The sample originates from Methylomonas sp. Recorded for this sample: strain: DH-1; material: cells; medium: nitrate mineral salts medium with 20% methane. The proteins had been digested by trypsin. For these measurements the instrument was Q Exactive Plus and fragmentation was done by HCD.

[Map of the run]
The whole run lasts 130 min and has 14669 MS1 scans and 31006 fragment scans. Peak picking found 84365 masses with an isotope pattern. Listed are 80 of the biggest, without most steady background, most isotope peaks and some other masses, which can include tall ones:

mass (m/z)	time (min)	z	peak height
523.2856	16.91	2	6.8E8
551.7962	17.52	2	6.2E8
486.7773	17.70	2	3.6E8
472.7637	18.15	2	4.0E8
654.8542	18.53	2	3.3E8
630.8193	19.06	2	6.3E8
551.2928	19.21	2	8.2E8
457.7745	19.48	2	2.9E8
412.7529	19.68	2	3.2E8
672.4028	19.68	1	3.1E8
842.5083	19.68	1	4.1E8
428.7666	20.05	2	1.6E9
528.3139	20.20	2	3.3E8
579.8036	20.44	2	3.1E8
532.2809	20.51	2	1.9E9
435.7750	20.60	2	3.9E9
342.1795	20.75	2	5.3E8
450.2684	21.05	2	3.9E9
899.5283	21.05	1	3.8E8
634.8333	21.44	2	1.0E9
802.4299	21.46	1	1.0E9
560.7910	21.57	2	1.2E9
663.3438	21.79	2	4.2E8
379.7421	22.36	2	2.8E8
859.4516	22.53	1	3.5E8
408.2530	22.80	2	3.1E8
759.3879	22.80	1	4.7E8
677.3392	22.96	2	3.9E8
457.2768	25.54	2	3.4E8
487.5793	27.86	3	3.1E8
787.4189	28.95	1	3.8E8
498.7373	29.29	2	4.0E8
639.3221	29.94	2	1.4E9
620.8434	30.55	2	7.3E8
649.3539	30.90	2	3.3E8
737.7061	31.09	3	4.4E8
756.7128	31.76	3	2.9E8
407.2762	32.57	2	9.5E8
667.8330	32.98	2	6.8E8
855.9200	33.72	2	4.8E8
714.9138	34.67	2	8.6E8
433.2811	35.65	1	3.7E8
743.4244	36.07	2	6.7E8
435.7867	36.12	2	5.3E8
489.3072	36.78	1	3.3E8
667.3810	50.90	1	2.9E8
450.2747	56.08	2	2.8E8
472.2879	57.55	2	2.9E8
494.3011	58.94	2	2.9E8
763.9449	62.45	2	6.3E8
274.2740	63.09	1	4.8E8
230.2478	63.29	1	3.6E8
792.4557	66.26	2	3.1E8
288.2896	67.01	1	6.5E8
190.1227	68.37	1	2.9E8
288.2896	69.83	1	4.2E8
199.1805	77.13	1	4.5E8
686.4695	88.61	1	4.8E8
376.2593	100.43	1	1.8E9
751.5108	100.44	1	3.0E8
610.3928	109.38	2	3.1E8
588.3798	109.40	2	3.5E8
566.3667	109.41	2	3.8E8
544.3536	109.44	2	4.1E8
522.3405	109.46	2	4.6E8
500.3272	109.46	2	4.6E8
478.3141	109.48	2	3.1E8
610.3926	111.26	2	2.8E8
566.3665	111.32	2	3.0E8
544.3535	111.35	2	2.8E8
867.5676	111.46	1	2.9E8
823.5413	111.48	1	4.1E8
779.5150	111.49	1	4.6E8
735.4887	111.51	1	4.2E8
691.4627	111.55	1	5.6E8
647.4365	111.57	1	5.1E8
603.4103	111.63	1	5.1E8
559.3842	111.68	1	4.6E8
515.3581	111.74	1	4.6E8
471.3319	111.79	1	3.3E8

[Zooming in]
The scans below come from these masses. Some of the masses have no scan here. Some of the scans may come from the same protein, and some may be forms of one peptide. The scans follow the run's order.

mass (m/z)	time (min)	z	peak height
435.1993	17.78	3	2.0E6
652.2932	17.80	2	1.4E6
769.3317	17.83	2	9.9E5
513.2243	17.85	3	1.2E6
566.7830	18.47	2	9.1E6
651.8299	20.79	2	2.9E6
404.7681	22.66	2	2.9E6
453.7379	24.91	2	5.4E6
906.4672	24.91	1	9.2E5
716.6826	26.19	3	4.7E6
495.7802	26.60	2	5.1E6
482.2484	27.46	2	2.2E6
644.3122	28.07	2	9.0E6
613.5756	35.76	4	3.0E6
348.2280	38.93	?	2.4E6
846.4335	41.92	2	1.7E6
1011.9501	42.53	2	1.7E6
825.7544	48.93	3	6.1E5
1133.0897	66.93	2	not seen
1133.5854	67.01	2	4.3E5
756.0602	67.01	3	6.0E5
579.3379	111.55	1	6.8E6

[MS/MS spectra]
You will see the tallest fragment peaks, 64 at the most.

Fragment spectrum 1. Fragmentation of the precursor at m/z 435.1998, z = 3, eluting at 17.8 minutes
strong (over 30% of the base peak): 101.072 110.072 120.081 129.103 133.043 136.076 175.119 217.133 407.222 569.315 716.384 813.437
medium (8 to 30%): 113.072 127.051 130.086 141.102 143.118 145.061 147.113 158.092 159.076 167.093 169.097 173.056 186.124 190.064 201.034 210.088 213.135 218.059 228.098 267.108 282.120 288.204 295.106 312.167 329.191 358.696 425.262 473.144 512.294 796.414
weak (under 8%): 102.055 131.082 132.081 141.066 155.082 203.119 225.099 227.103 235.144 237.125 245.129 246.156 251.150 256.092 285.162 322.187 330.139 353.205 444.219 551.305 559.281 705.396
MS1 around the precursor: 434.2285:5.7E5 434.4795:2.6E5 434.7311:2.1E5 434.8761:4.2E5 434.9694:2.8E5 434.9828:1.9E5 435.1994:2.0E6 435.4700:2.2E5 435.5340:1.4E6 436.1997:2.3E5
Peaks accounted for: 175.119 y1; 288.204 y2; 425.262 y3; 213.135 y3^2; 512.294 y4; 569.315 y5; 285.162 y5^2; 716.384 y6; 358.696 y6^2; 813.437 y7; 407.222 y7^2; 173.056 b2; 158.092 y1-NH3; 551.305 y5-H2O; 796.414 y7-NH3; 256.092 b3-H2O; 473.144 b5-H2O; 145.061 a2; 131.082 int(GT-CO); 141.066 int(GT-H2O); 159.076 int(GT); 190.064 int(GC(+57.02)-CO); 217.133 int(PF-CO); 218.059 int(GC(+57.02)); 225.099 int(SH); 245.129 int(PF); 251.150 int(HI); 282.120 int(GSH); 110.072 Imm-H; 120.081 Imm-F; 133.043 Imm-C(cam)
Candidates:
- DGTGC(+57.02)PFGSHIR: secure
Source protein: Uncharacterized protein (A1356_08255, A0A291INB9, Methylomonas koyamae)

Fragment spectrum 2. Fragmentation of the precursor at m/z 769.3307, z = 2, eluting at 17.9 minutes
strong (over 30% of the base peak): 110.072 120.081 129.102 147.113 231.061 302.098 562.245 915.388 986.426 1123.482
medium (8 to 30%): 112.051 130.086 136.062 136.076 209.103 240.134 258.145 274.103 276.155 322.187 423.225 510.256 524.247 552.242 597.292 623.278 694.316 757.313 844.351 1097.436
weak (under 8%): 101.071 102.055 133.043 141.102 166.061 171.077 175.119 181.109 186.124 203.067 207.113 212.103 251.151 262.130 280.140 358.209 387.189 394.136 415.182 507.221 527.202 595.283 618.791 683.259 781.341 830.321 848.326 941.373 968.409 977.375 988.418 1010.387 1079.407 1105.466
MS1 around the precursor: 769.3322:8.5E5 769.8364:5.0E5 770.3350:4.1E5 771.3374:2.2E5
Peaks accounted for: 147.113 y1; 276.155 y2; 423.225 y3; 510.256 y4; 597.292 y5; 757.313 y6; 844.351 y7; 915.388 y8; 986.426 y9; 1123.482 y10; 562.245 y10^2; 618.791 y11^2; 231.061 b2; 302.098 b3; 415.182 b4; 552.242 b5; 623.278 b6; 694.316 b7; 781.341 b8; 941.373 b9; 129.102 y1-H2O; 130.086 y1-NH3; 258.145 y2-H2O; 968.409 y9-H2O; 1105.466 y10-H2O; 1097.436 b11-H2O; 203.067 a2; 274.103 a3; 387.189 a4; 524.247 a5; 595.283 a6; 181.109 int(HA-CO); 209.103 int(HA); 251.151 int(IH); 280.140 int(HAA); 322.187 int(AIH); 102.055 Imm-E; 110.072 Imm-H; 120.081 Imm-F; 133.043 Imm-C(cam)
Candidates:
- DDAIHAASC(+57.02)SSFEK: secure
Source protein: Uncharacterized protein (A1356_08255, A0A291INB9, Methylomonas koyamae)

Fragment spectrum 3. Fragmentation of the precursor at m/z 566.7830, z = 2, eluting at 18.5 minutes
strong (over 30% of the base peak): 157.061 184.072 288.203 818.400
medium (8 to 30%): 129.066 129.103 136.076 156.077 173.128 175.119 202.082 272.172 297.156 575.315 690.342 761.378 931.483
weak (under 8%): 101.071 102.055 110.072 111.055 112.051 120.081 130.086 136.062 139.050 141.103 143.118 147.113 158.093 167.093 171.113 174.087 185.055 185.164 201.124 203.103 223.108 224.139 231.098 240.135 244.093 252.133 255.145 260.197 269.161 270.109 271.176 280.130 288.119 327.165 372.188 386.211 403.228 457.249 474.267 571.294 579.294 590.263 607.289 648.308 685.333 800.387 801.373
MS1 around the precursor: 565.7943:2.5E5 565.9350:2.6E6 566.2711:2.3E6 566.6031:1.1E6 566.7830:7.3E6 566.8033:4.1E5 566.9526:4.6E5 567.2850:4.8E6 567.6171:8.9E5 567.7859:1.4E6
Peaks accounted for: 175.119 y1; 288.203 y2; 403.228 y3; 474.267 y4; 575.315 y5; 690.342 y6; 761.378 y7; 818.400 y8; 931.483 y9; 202.082 b2; 372.188 b4; 158.093 y1-NH3; 271.176 y2-NH3; 800.387 y8-H2O; 801.373 y8-NH3; 184.072 b2-H2O; 297.156 b3-H2O; 174.087 a2; 101.071 int(GA-CO); 129.066 int(GA); 143.118 int(LG-CO); 171.113 int(LG); 173.128 int(SL-CO); 201.124 int(SL); 244.093 int(GAD); 270.109 int(ADT-H2O); 288.119 int(ADT)
Candidates:
- (+57.02)-GSLGADTADIR: favoured
Source protein: Citrate synthase (gltA, A0AA91DCN5, Methylomonas koyamae), if the peptide is right

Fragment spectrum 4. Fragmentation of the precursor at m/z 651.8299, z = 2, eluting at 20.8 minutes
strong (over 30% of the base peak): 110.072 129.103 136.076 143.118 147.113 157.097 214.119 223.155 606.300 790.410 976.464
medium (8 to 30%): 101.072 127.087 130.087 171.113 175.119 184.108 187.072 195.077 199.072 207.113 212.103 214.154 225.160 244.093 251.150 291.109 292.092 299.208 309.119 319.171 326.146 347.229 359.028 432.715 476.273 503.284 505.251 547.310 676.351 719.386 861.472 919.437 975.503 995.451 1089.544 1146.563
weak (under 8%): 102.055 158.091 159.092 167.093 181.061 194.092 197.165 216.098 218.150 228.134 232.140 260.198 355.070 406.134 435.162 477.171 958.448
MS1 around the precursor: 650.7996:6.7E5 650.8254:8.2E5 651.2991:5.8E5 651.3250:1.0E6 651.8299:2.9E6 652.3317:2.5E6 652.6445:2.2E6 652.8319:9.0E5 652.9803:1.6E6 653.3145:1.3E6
Peaks accounted for: 147.113 y1; 260.198 y2; 347.229 y3; 476.273 y4; 547.310 y5; 676.351 y6; 919.437 y8; 976.464 y9; 1089.544 y10; 1146.563 y11; 157.097 b2; 214.119 b3; 130.087 y1-NH3; 958.448 y9-H2O; 129.103 a2; 143.118 int(GL-CO); 171.113 int(GL); 187.072 int(GE); 216.098 int(EN-CO); 228.134 int(GLG); 244.093 int(EN); 102.055 Imm-E
Candidates:
- GVGLGENEAESLK: secure
Source protein: Uncharacterized protein (A1356_08255, A0A291INB9, Methylomonas koyamae)

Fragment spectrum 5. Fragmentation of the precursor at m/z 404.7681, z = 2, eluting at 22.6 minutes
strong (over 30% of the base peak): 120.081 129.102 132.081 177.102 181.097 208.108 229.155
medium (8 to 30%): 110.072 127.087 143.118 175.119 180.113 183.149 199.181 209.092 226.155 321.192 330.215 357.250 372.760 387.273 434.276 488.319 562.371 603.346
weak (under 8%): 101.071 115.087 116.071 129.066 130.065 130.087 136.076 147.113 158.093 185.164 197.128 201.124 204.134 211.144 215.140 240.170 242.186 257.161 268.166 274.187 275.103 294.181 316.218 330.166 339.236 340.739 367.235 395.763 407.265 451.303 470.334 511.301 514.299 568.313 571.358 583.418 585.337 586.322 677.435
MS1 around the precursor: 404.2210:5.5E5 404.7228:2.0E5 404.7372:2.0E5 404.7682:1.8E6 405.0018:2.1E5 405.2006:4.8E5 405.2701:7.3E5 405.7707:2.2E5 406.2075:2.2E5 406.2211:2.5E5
Peaks accounted for: 229.155 y2; 357.250 y3; 470.334 y4; 583.418 y5; 340.739 y6^2; 677.435 b6; 211.144 y2-H2O; 339.236 y3-H2O; 208.108 b2-H2O; 209.092 b2-NH3; 321.192 b3-H2O; 434.276 b4-H2O; 562.371 b5-H2O; 330.215 b6-H2O^2; 101.071 a1; 395.763 p-H2O^2
Candidates:
- QPLIKPI: secure
Source protein: Citrate synthase (gltA, A0AA91DCN5, Methylomonas koyamae)

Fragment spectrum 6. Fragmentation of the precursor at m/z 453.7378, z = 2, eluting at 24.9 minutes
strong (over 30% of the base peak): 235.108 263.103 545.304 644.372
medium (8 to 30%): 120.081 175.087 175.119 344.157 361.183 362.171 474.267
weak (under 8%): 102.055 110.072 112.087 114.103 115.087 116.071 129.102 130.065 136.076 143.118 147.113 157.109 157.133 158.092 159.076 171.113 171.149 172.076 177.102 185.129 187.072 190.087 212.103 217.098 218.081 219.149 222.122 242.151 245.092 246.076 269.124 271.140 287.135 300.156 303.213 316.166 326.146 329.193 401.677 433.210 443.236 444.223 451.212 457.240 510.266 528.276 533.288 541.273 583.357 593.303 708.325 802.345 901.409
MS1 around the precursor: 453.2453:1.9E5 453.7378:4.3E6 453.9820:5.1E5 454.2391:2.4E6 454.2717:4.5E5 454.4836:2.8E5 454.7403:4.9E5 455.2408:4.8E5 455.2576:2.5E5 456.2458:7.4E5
Peaks accounted for: 175.119 y1; 361.183 y3; 474.267 y4; 545.304 y5; 644.372 y6; 263.103 b2; 362.171 b3; 433.210 b4; 157.109 y1-H2O; 158.092 y1-NH3; 287.135 y2-NH3; 457.240 y4-NH3; 245.092 b2-H2O; 344.157 b3-H2O; 235.108 a2; 143.118 int(VA-CO); 157.133 int(AI-CO); 159.076 int(GE-CO); 171.113 int(VA); 185.129 int(AI); 187.072 int(GE); 242.151 int(AIG); 300.156 int(IGE); 102.055 Imm-E; 112.087 Imm-R-NH3; 120.081 Imm-F
Candidates:
- DFVAIGER: secure
Source protein: Citrate synthase (gltA, A0AA91DCN5, Methylomonas koyamae)

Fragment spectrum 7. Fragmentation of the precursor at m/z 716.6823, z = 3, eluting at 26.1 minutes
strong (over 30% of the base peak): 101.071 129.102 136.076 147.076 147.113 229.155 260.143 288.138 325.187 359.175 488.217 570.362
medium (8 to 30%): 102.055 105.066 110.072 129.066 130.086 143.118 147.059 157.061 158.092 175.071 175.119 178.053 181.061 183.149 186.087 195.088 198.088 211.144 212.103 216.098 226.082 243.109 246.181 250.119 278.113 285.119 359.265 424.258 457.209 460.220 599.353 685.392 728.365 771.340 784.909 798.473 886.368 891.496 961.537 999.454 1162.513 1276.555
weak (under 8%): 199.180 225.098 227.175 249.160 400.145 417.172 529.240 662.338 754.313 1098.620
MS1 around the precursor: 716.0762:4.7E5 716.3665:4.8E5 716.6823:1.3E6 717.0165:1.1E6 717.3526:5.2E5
Peaks accounted for: 147.113 y1; 246.181 y2; 359.265 y3; 570.362 y5; 685.392 y6; 798.473 y7; 961.537 y8; 728.365 y12^2; 784.909 y13^2; 175.071 b2; 417.172 b4; 129.102 y1-H2O; 130.086 y1-NH3; 229.155 y2-NH3; 662.338 y11-NH3^2; 157.061 b2-H2O; 285.119 b3-H2O; 400.145 b4-NH3; 147.076 a2; 325.187 int(PNL); 424.258 int(PNLV); 529.240 int(HYID); 101.071 Imm-Q; 110.072 Imm-H; 136.076 Imm-Y
Candidates:
- SSQNYIDQNHYIDPNLVK: secure
Source protein: Citrate synthase (gltA, A0AA91DCN5, Methylomonas koyamae)

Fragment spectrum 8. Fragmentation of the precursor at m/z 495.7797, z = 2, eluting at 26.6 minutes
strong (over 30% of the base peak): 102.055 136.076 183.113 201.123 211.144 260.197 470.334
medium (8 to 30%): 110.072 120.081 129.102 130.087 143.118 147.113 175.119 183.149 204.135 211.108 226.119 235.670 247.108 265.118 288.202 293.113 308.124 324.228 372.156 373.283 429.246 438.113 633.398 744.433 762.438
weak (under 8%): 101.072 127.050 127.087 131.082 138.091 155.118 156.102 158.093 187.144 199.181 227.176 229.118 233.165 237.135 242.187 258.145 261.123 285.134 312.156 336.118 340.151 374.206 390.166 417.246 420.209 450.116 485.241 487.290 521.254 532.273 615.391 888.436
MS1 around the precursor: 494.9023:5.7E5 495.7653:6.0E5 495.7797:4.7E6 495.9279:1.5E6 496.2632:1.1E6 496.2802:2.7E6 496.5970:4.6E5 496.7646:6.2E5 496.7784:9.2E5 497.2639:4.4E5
Peaks accounted for: 147.113 y1; 260.197 y2; 373.283 y3; 470.334 y4; 235.670 y4^2; 633.398 y5; 762.438 y6; 229.118 b2; 129.102 y1-H2O; 130.087 y1-NH3; 242.187 y2-H2O; 744.433 y6-H2O; 211.108 b2-H2O; 340.151 b3-H2O; 102.055 a1; 201.123 a2; 183.149 int(PL-CO); 199.181 int(LL-CO); 211.144 int(PL); 227.176 int(LL); 261.123 int(YP); 265.118 int(EY-CO); 293.113 int(EY); 324.228 int(PLL); 372.156 int(EYP-H2O); 374.206 int(YPL); 390.166 int(EYP); 487.290 int(YPLL); 136.076 Imm-Y
Candidates:
- EVEYPLLK: secure
Source protein: Citrate synthase (gltA, A0AA91DCN5, Methylomonas koyamae)

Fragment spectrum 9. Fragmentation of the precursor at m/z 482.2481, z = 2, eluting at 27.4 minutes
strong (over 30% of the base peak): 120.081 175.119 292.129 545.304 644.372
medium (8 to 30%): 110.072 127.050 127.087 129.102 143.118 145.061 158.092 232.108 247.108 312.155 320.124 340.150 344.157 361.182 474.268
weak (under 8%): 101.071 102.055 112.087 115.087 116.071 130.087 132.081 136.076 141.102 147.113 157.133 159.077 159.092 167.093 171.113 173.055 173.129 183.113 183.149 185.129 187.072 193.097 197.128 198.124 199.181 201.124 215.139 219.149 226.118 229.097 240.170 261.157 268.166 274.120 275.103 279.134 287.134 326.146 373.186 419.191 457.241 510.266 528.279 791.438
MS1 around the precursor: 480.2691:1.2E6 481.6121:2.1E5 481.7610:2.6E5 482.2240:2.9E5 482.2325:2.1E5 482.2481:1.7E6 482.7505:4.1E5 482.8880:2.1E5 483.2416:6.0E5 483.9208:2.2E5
Relative to scan 6, the neutral mass is about 57.02 Da heavier. The peaks in common include that scan's y1, y3, y4, y5 and y6. Moved by the same mass: that scan's b2 to 320.124, b3 to 419.191.
Peaks accounted for: 175.119 y1; 361.182 y3; 474.268 y4; 545.304 y5; 644.372 y6; 791.438 y7; 173.055 b1; 320.124 b2; 419.191 b3; 158.092 y1-NH3; 287.134 y2-NH3; 344.157 y3-NH3; 457.241 y4-NH3; 528.279 y5-NH3; 145.061 a1; 292.129 a2; 143.118 int(VA-CO); 157.133 int(AI-CO); 159.077 int(GE-CO); 171.113 int(VA); 185.129 int(AI); 187.072 int(GE); 102.055 Imm-E; 112.087 Imm-R-NH3; 120.081 Imm-F
Candidates:
- (+57.02)-DFVAIGER: probable
Source protein: Citrate synthase (gltA, A0AA91DCN5, Methylomonas koyamae)

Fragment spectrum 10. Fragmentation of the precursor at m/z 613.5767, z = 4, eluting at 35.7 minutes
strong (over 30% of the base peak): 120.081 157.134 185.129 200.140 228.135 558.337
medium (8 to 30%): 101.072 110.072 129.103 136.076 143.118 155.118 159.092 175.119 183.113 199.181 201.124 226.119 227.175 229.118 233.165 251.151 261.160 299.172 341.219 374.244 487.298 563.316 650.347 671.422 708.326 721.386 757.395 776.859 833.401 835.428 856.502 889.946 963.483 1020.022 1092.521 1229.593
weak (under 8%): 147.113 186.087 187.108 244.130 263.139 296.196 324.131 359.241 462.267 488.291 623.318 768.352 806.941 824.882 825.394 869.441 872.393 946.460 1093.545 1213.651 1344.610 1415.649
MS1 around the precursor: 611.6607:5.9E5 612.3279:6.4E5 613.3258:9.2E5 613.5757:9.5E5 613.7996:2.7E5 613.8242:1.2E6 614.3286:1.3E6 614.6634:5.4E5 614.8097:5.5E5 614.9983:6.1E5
Peaks accounted for: 175.119 y1; 462.267 y4; 563.316 y5; 650.347 y6; 721.386 y7; 835.428 y8; 963.483 y9; 1092.521 y10; 1229.593 y11; 1344.610 y12; 1415.649 y13; 708.326 y13^2; 776.859 y14^2; 833.401 y15^2; 889.946 y16^2; 1020.022 y18^2; 185.129 b2; 299.172 b3; 946.460 y9-NH3; 768.352 y14-NH3^2; 824.882 y15-NH3^2; 157.134 a2; 183.113 int(TV-H2O); 186.087 int(NA); 199.181 int(LL-CO); 200.140 int(LN-CO); 201.124 int(TV); 227.175 int(LL); 228.135 int(LN); 233.165 int(LF-CO); 251.151 int(LH); 261.160 int(LF); 324.131 int(HAD); 341.219 int(LNL); 374.244 int(LLF); 101.072 Imm-Q; 110.072 Imm-H; 120.081 Imm-F
Candidates:
- ALNLLFILHADHEQNASTSTVR picked at isotope +1: secure
Source protein: Citrate synthase (gltA, A0AA91DCN5, Methylomonas koyamae)

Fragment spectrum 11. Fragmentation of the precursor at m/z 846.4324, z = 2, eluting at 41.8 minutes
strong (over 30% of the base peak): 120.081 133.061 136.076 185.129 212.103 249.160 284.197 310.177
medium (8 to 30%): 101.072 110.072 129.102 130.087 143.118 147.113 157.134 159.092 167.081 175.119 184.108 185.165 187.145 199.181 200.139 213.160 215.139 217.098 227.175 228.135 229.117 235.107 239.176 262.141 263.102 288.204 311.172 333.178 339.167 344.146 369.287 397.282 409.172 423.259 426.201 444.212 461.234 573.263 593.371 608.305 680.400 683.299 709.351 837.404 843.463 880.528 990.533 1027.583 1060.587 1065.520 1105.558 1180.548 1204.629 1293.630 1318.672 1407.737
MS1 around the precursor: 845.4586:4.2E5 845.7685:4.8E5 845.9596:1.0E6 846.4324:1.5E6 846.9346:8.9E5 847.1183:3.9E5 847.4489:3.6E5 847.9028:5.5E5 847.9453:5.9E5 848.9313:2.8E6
Peaks accounted for: 147.113 y1; 310.177 y2; 423.259 y3; 593.371 y5; 680.400 y6; 843.463 y7; 990.533 y8; 1105.558 y9; 1204.629 y10; 1318.672 y11; 129.102 y1-H2O; 130.087 y1-NH3; 249.160 a2; 284.197 int(GII); 311.172 int(PNV); 426.201 int(PNVD); 120.081 Imm-F; 136.076 Imm-Y
Candidates:
- LYPNVDFYSGIIYK: probable
Source protein: Citrate synthase (gltA, A0AA91DCN5, Methylomonas koyamae)

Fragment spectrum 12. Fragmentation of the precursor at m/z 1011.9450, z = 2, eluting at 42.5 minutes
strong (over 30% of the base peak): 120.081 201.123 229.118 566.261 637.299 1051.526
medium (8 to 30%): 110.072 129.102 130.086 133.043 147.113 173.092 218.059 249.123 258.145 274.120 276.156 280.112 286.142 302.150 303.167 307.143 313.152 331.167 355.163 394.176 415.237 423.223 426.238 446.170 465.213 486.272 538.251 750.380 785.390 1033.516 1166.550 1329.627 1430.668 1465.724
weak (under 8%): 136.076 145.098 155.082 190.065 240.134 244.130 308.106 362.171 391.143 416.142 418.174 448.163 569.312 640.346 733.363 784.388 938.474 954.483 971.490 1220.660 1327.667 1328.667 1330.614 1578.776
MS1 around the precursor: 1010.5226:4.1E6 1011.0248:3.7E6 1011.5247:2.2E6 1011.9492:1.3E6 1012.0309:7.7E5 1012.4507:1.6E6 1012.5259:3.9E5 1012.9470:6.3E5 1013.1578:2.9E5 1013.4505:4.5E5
Peaks accounted for: 147.113 y1; 307.143 y2; 394.176 y3; 465.213 y4; 566.261 y5; 637.299 y6; 750.380 y7; 1051.526 y10; 1166.550 y11; 1329.627 y12; 1430.668 y13; 229.118 b2; 286.142 b3; 446.170 b4; 129.102 y1-H2O; 130.086 y1-NH3; 1033.516 y10-H2O; 201.123 a2; 258.145 a3; 418.174 a4; 145.098 int(AT-CO); 155.082 int(PG); 173.092 int(AT); 190.065 int(GC(+57.02)-CO); 218.059 int(GC(+57.02)); 244.130 int(ATA); 249.123 int(FT); 280.112 int(C(+57.02)F-CO); 302.150 int(PGF); 308.106 int(C(+57.02)F); 415.237 int(PGFI); 486.272 int(PGFIA); 120.081 Imm-F; 133.043 Imm-C(cam); 136.076 Imm-Y
Candidates:
- DLGC(+57.02)FTYDPGFIATASC(+57.02)K: probable
Source protein: Citrate synthase (gltA, A0AA91DCN5, Methylomonas koyamae)

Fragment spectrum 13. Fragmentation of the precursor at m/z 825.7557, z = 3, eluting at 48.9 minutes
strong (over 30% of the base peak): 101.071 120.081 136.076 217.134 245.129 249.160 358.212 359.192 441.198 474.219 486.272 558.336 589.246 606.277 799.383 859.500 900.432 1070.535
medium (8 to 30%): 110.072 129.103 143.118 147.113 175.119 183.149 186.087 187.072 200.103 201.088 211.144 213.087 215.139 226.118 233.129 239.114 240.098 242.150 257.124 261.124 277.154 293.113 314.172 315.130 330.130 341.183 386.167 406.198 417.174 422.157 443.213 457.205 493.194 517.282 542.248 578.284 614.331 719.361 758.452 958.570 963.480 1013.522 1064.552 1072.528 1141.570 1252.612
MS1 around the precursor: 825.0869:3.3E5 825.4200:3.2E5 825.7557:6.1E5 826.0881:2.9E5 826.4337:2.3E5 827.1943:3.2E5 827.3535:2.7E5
Peaks accounted for: 147.113 y1; 359.192 y3; 474.219 y4; 589.246 y5; 799.383 y7; 900.432 y8; 1013.522 y9; 1070.535 y10; 1141.570 y11; 277.154 b2; 406.198 b3; 606.277 b5; 719.361 b6; 963.480 b8; 129.103 y1-H2O; 341.183 y3-H2O; 1252.612 y12-NH3; 249.160 a2; 578.284 a5; 183.149 int(LP-CO); 200.103 int(QA); 201.088 int(EA); 211.144 int(LP); 213.087 int(DP); 215.139 int(IT); 217.134 int(PF-CO); 242.150 int(LQ); 245.129 int(PF); 257.124 int(QQ); 293.113 int(YE); 314.172 int(EAL); 330.130 int(EEA); 358.212 int(LPF); 422.157 int(YEE); 441.198 int(PIDD); 443.213 int(EEAL); 486.272 int(PFLQ); 493.194 int(YEEA); 614.331 int(PFLQQ); 101.071 Imm-Q; 120.081 Imm-F; 136.076 Imm-Y
Candidates:
- IYEEALPFLQQAGITPIDDPDK picked at isotope +2: secure
Source protein: ATP phosphoribosyltransferase (hisG, A0A177MX08, Methylomonas koyamae)

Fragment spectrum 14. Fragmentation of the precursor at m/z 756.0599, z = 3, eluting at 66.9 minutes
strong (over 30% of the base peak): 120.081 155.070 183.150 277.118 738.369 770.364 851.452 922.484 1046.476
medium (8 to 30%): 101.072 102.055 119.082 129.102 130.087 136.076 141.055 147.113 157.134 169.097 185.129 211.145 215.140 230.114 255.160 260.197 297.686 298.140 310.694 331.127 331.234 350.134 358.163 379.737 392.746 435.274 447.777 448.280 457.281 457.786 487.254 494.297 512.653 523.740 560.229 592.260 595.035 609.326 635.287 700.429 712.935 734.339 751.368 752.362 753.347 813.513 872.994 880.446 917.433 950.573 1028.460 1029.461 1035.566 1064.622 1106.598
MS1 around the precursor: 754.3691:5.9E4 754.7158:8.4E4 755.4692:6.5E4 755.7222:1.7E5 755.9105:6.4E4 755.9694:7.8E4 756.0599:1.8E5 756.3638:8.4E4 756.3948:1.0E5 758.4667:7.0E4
Peaks accounted for: 147.113 y1; 260.197 y2; 331.234 y3; 494.297 y4; 609.326 y5; 738.369 y6; 851.452 y7; 922.484 y8; 1035.566 y9; 1106.598 y10; 230.114 b2; 560.229 b5; 770.364 b7; 917.433 b8; 1046.476 b9; 129.102 y1-H2O; 130.087 y1-NH3; 752.362 b7-H2O; 753.347 b7-NH3; 1028.460 b9-H2O; 1029.461 b9-NH3; 157.134 int(LA-CO); 183.150 int(PL-CO); 185.129 int(LA); 211.145 int(PL); 277.118 int(FE); 331.127 int(TND); 350.134 int(DYA); 358.163 int(LED); 487.254 int(PLFE); 101.072 Imm-Q; 102.055 Imm-E; 120.081 Imm-F; 136.076 Imm-Y
Candidates:
- TQTNDPLFELALALEDYALK picked at isotope +1: secure
Source protein: Citrate synthase (gltA, A0AA91DCN5, Methylomonas koyamae)

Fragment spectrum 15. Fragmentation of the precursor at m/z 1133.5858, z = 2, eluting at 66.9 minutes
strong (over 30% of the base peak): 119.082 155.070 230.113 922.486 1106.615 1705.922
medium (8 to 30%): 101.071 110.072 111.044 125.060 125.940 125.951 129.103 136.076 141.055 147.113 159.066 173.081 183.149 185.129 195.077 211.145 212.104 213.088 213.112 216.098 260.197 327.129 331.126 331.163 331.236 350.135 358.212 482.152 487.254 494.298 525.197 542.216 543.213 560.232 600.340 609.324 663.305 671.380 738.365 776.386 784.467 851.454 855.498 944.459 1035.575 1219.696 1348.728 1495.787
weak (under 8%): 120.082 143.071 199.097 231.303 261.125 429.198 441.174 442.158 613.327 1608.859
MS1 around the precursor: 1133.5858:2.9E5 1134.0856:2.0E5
Peaks accounted for: 147.113 y1; 260.197 y2; 331.236 y3; 494.298 y4; 609.324 y5; 738.365 y6; 851.454 y7; 922.486 y8; 1035.575 y9; 1106.615 y10; 1219.696 y11; 1348.728 y12; 1495.787 y13; 1705.922 y15; 230.113 b2; 331.163 b3; 560.232 b5; 129.103 y1-H2O; 212.104 b2-H2O; 213.088 b2-NH3; 542.216 b5-H2O; 543.213 b5-NH3; 183.149 int(PL-CO); 185.129 int(LA); 211.145 int(PL); 216.098 int(TN); 327.129 int(NDP); 331.126 int(TND); 350.135 int(DYA); 358.212 int(PLF); 429.198 int(ALED); 487.254 int(PLFE); 600.340 int(PLFEL); 671.380 int(PLFELA); 101.071 Imm-Q; 120.082 Imm-F; 136.076 Imm-Y
Candidates:
- TQTNDPLFELALALEDYALK picked at isotope +1: secure
Source protein: Citrate synthase (gltA, A0AA91DCN5, Methylomonas koyamae)

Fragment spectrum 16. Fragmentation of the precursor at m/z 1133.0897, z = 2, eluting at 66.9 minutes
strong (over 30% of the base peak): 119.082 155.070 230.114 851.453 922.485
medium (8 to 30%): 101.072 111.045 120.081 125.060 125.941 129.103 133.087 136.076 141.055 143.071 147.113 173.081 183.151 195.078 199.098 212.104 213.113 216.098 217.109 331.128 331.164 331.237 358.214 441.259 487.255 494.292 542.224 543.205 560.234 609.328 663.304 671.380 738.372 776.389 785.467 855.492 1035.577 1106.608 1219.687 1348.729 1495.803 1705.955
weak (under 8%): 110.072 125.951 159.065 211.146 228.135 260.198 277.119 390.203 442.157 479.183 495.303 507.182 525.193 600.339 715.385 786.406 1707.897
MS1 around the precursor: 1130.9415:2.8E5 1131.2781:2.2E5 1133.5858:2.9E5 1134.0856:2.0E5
Peaks accounted for: 147.113 y1; 260.198 y2; 331.237 y3; 494.292 y4; 609.328 y5; 738.372 y6; 851.453 y7; 922.485 y8; 1035.577 y9; 1106.608 y10; 1219.687 y11; 1348.729 y12; 1495.803 y13; 1705.955 y15; 230.114 b2; 331.164 b3; 560.234 b5; 129.103 y1-H2O; 212.104 b2-H2O; 542.224 b5-H2O; 543.205 b5-NH3; 183.151 int(PL-CO); 211.146 int(PL); 216.098 int(TN); 277.119 int(FE); 331.128 int(TND); 358.214 int(PLF); 390.203 int(LFE); 487.255 int(PLFE); 600.339 int(PLFEL); 671.380 int(PLFELA); 101.072 Imm-Q; 120.081 Imm-F; 136.076 Imm-Y
Candidates:
- TQTNDPLFELALALEDYALK: secure
Source protein: Citrate synthase (gltA, A0AA91DCN5, Methylomonas koyamae)

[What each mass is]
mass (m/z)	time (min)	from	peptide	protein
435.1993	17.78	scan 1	DGTGC(+57.02)PFGSHIR	Uncharacterized protein (A0A291INB9)
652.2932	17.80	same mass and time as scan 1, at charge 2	DGTGC(+57.02)PFGSHIR	Uncharacterized protein (A0A291INB9)
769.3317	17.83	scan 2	DDAIHAASC(+57.02)SSFEK	Uncharacterized protein (A0A291INB9)
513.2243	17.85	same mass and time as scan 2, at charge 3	DDAIHAASC(+57.02)SSFEK	Uncharacterized protein (A0A291INB9)
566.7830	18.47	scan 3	(+57.02)-GSLGADTADIR (uncertain)	gltA, if the peptide is right
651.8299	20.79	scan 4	GVGLGENEAESLK	Uncharacterized protein (A0A291INB9)
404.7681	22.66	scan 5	QPLIKPI	gltA
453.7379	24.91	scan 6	DFVAIGER	gltA
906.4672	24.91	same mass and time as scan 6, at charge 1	DFVAIGER	gltA
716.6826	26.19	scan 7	SSQNYIDQNHYIDPNLVK	gltA
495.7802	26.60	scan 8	EVEYPLLK	gltA
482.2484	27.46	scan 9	(+57.02)-DFVAIGER	gltA
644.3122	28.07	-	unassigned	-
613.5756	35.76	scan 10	ALNLLFILHADHEQNASTSTVR picked at isotope +1	gltA
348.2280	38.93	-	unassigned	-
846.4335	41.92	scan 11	LYPNVDFYSGIIYK	gltA
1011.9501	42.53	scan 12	DLGC(+57.02)FTYDPGFIATASC(+57.02)K	gltA
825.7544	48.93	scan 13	IYEEALPFLQQAGITPIDDPDK picked at isotope +2	hisG
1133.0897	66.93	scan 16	TQTNDPLFELALALEDYALK	gltA
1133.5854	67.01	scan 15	TQTNDPLFELALALEDYALK picked at isotope +1	gltA
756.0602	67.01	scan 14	TQTNDPLFELALALEDYALK picked at isotope +1	gltA
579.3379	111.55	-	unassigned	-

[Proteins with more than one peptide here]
- Scans 1, 2 and 4: 3 peptides of Uncharacterized protein (A1356_08255, A0A291INB9, Methylomonas koyamae). These scans cover residues 134-147, 299-310 and 316-328 of its 447 residues.
- Scans 5, 6, 7, 8, 9, 10, 11, 12, 14, 15 and 16: 8 peptides of Citrate synthase (gltA, A0AA91DCN5, Methylomonas koyamae). These scans cover residues 16-23, 39-56, 208-247, 337-356, 365-378 and 428-442 of its 442 residues. Scan 3 may belong here too.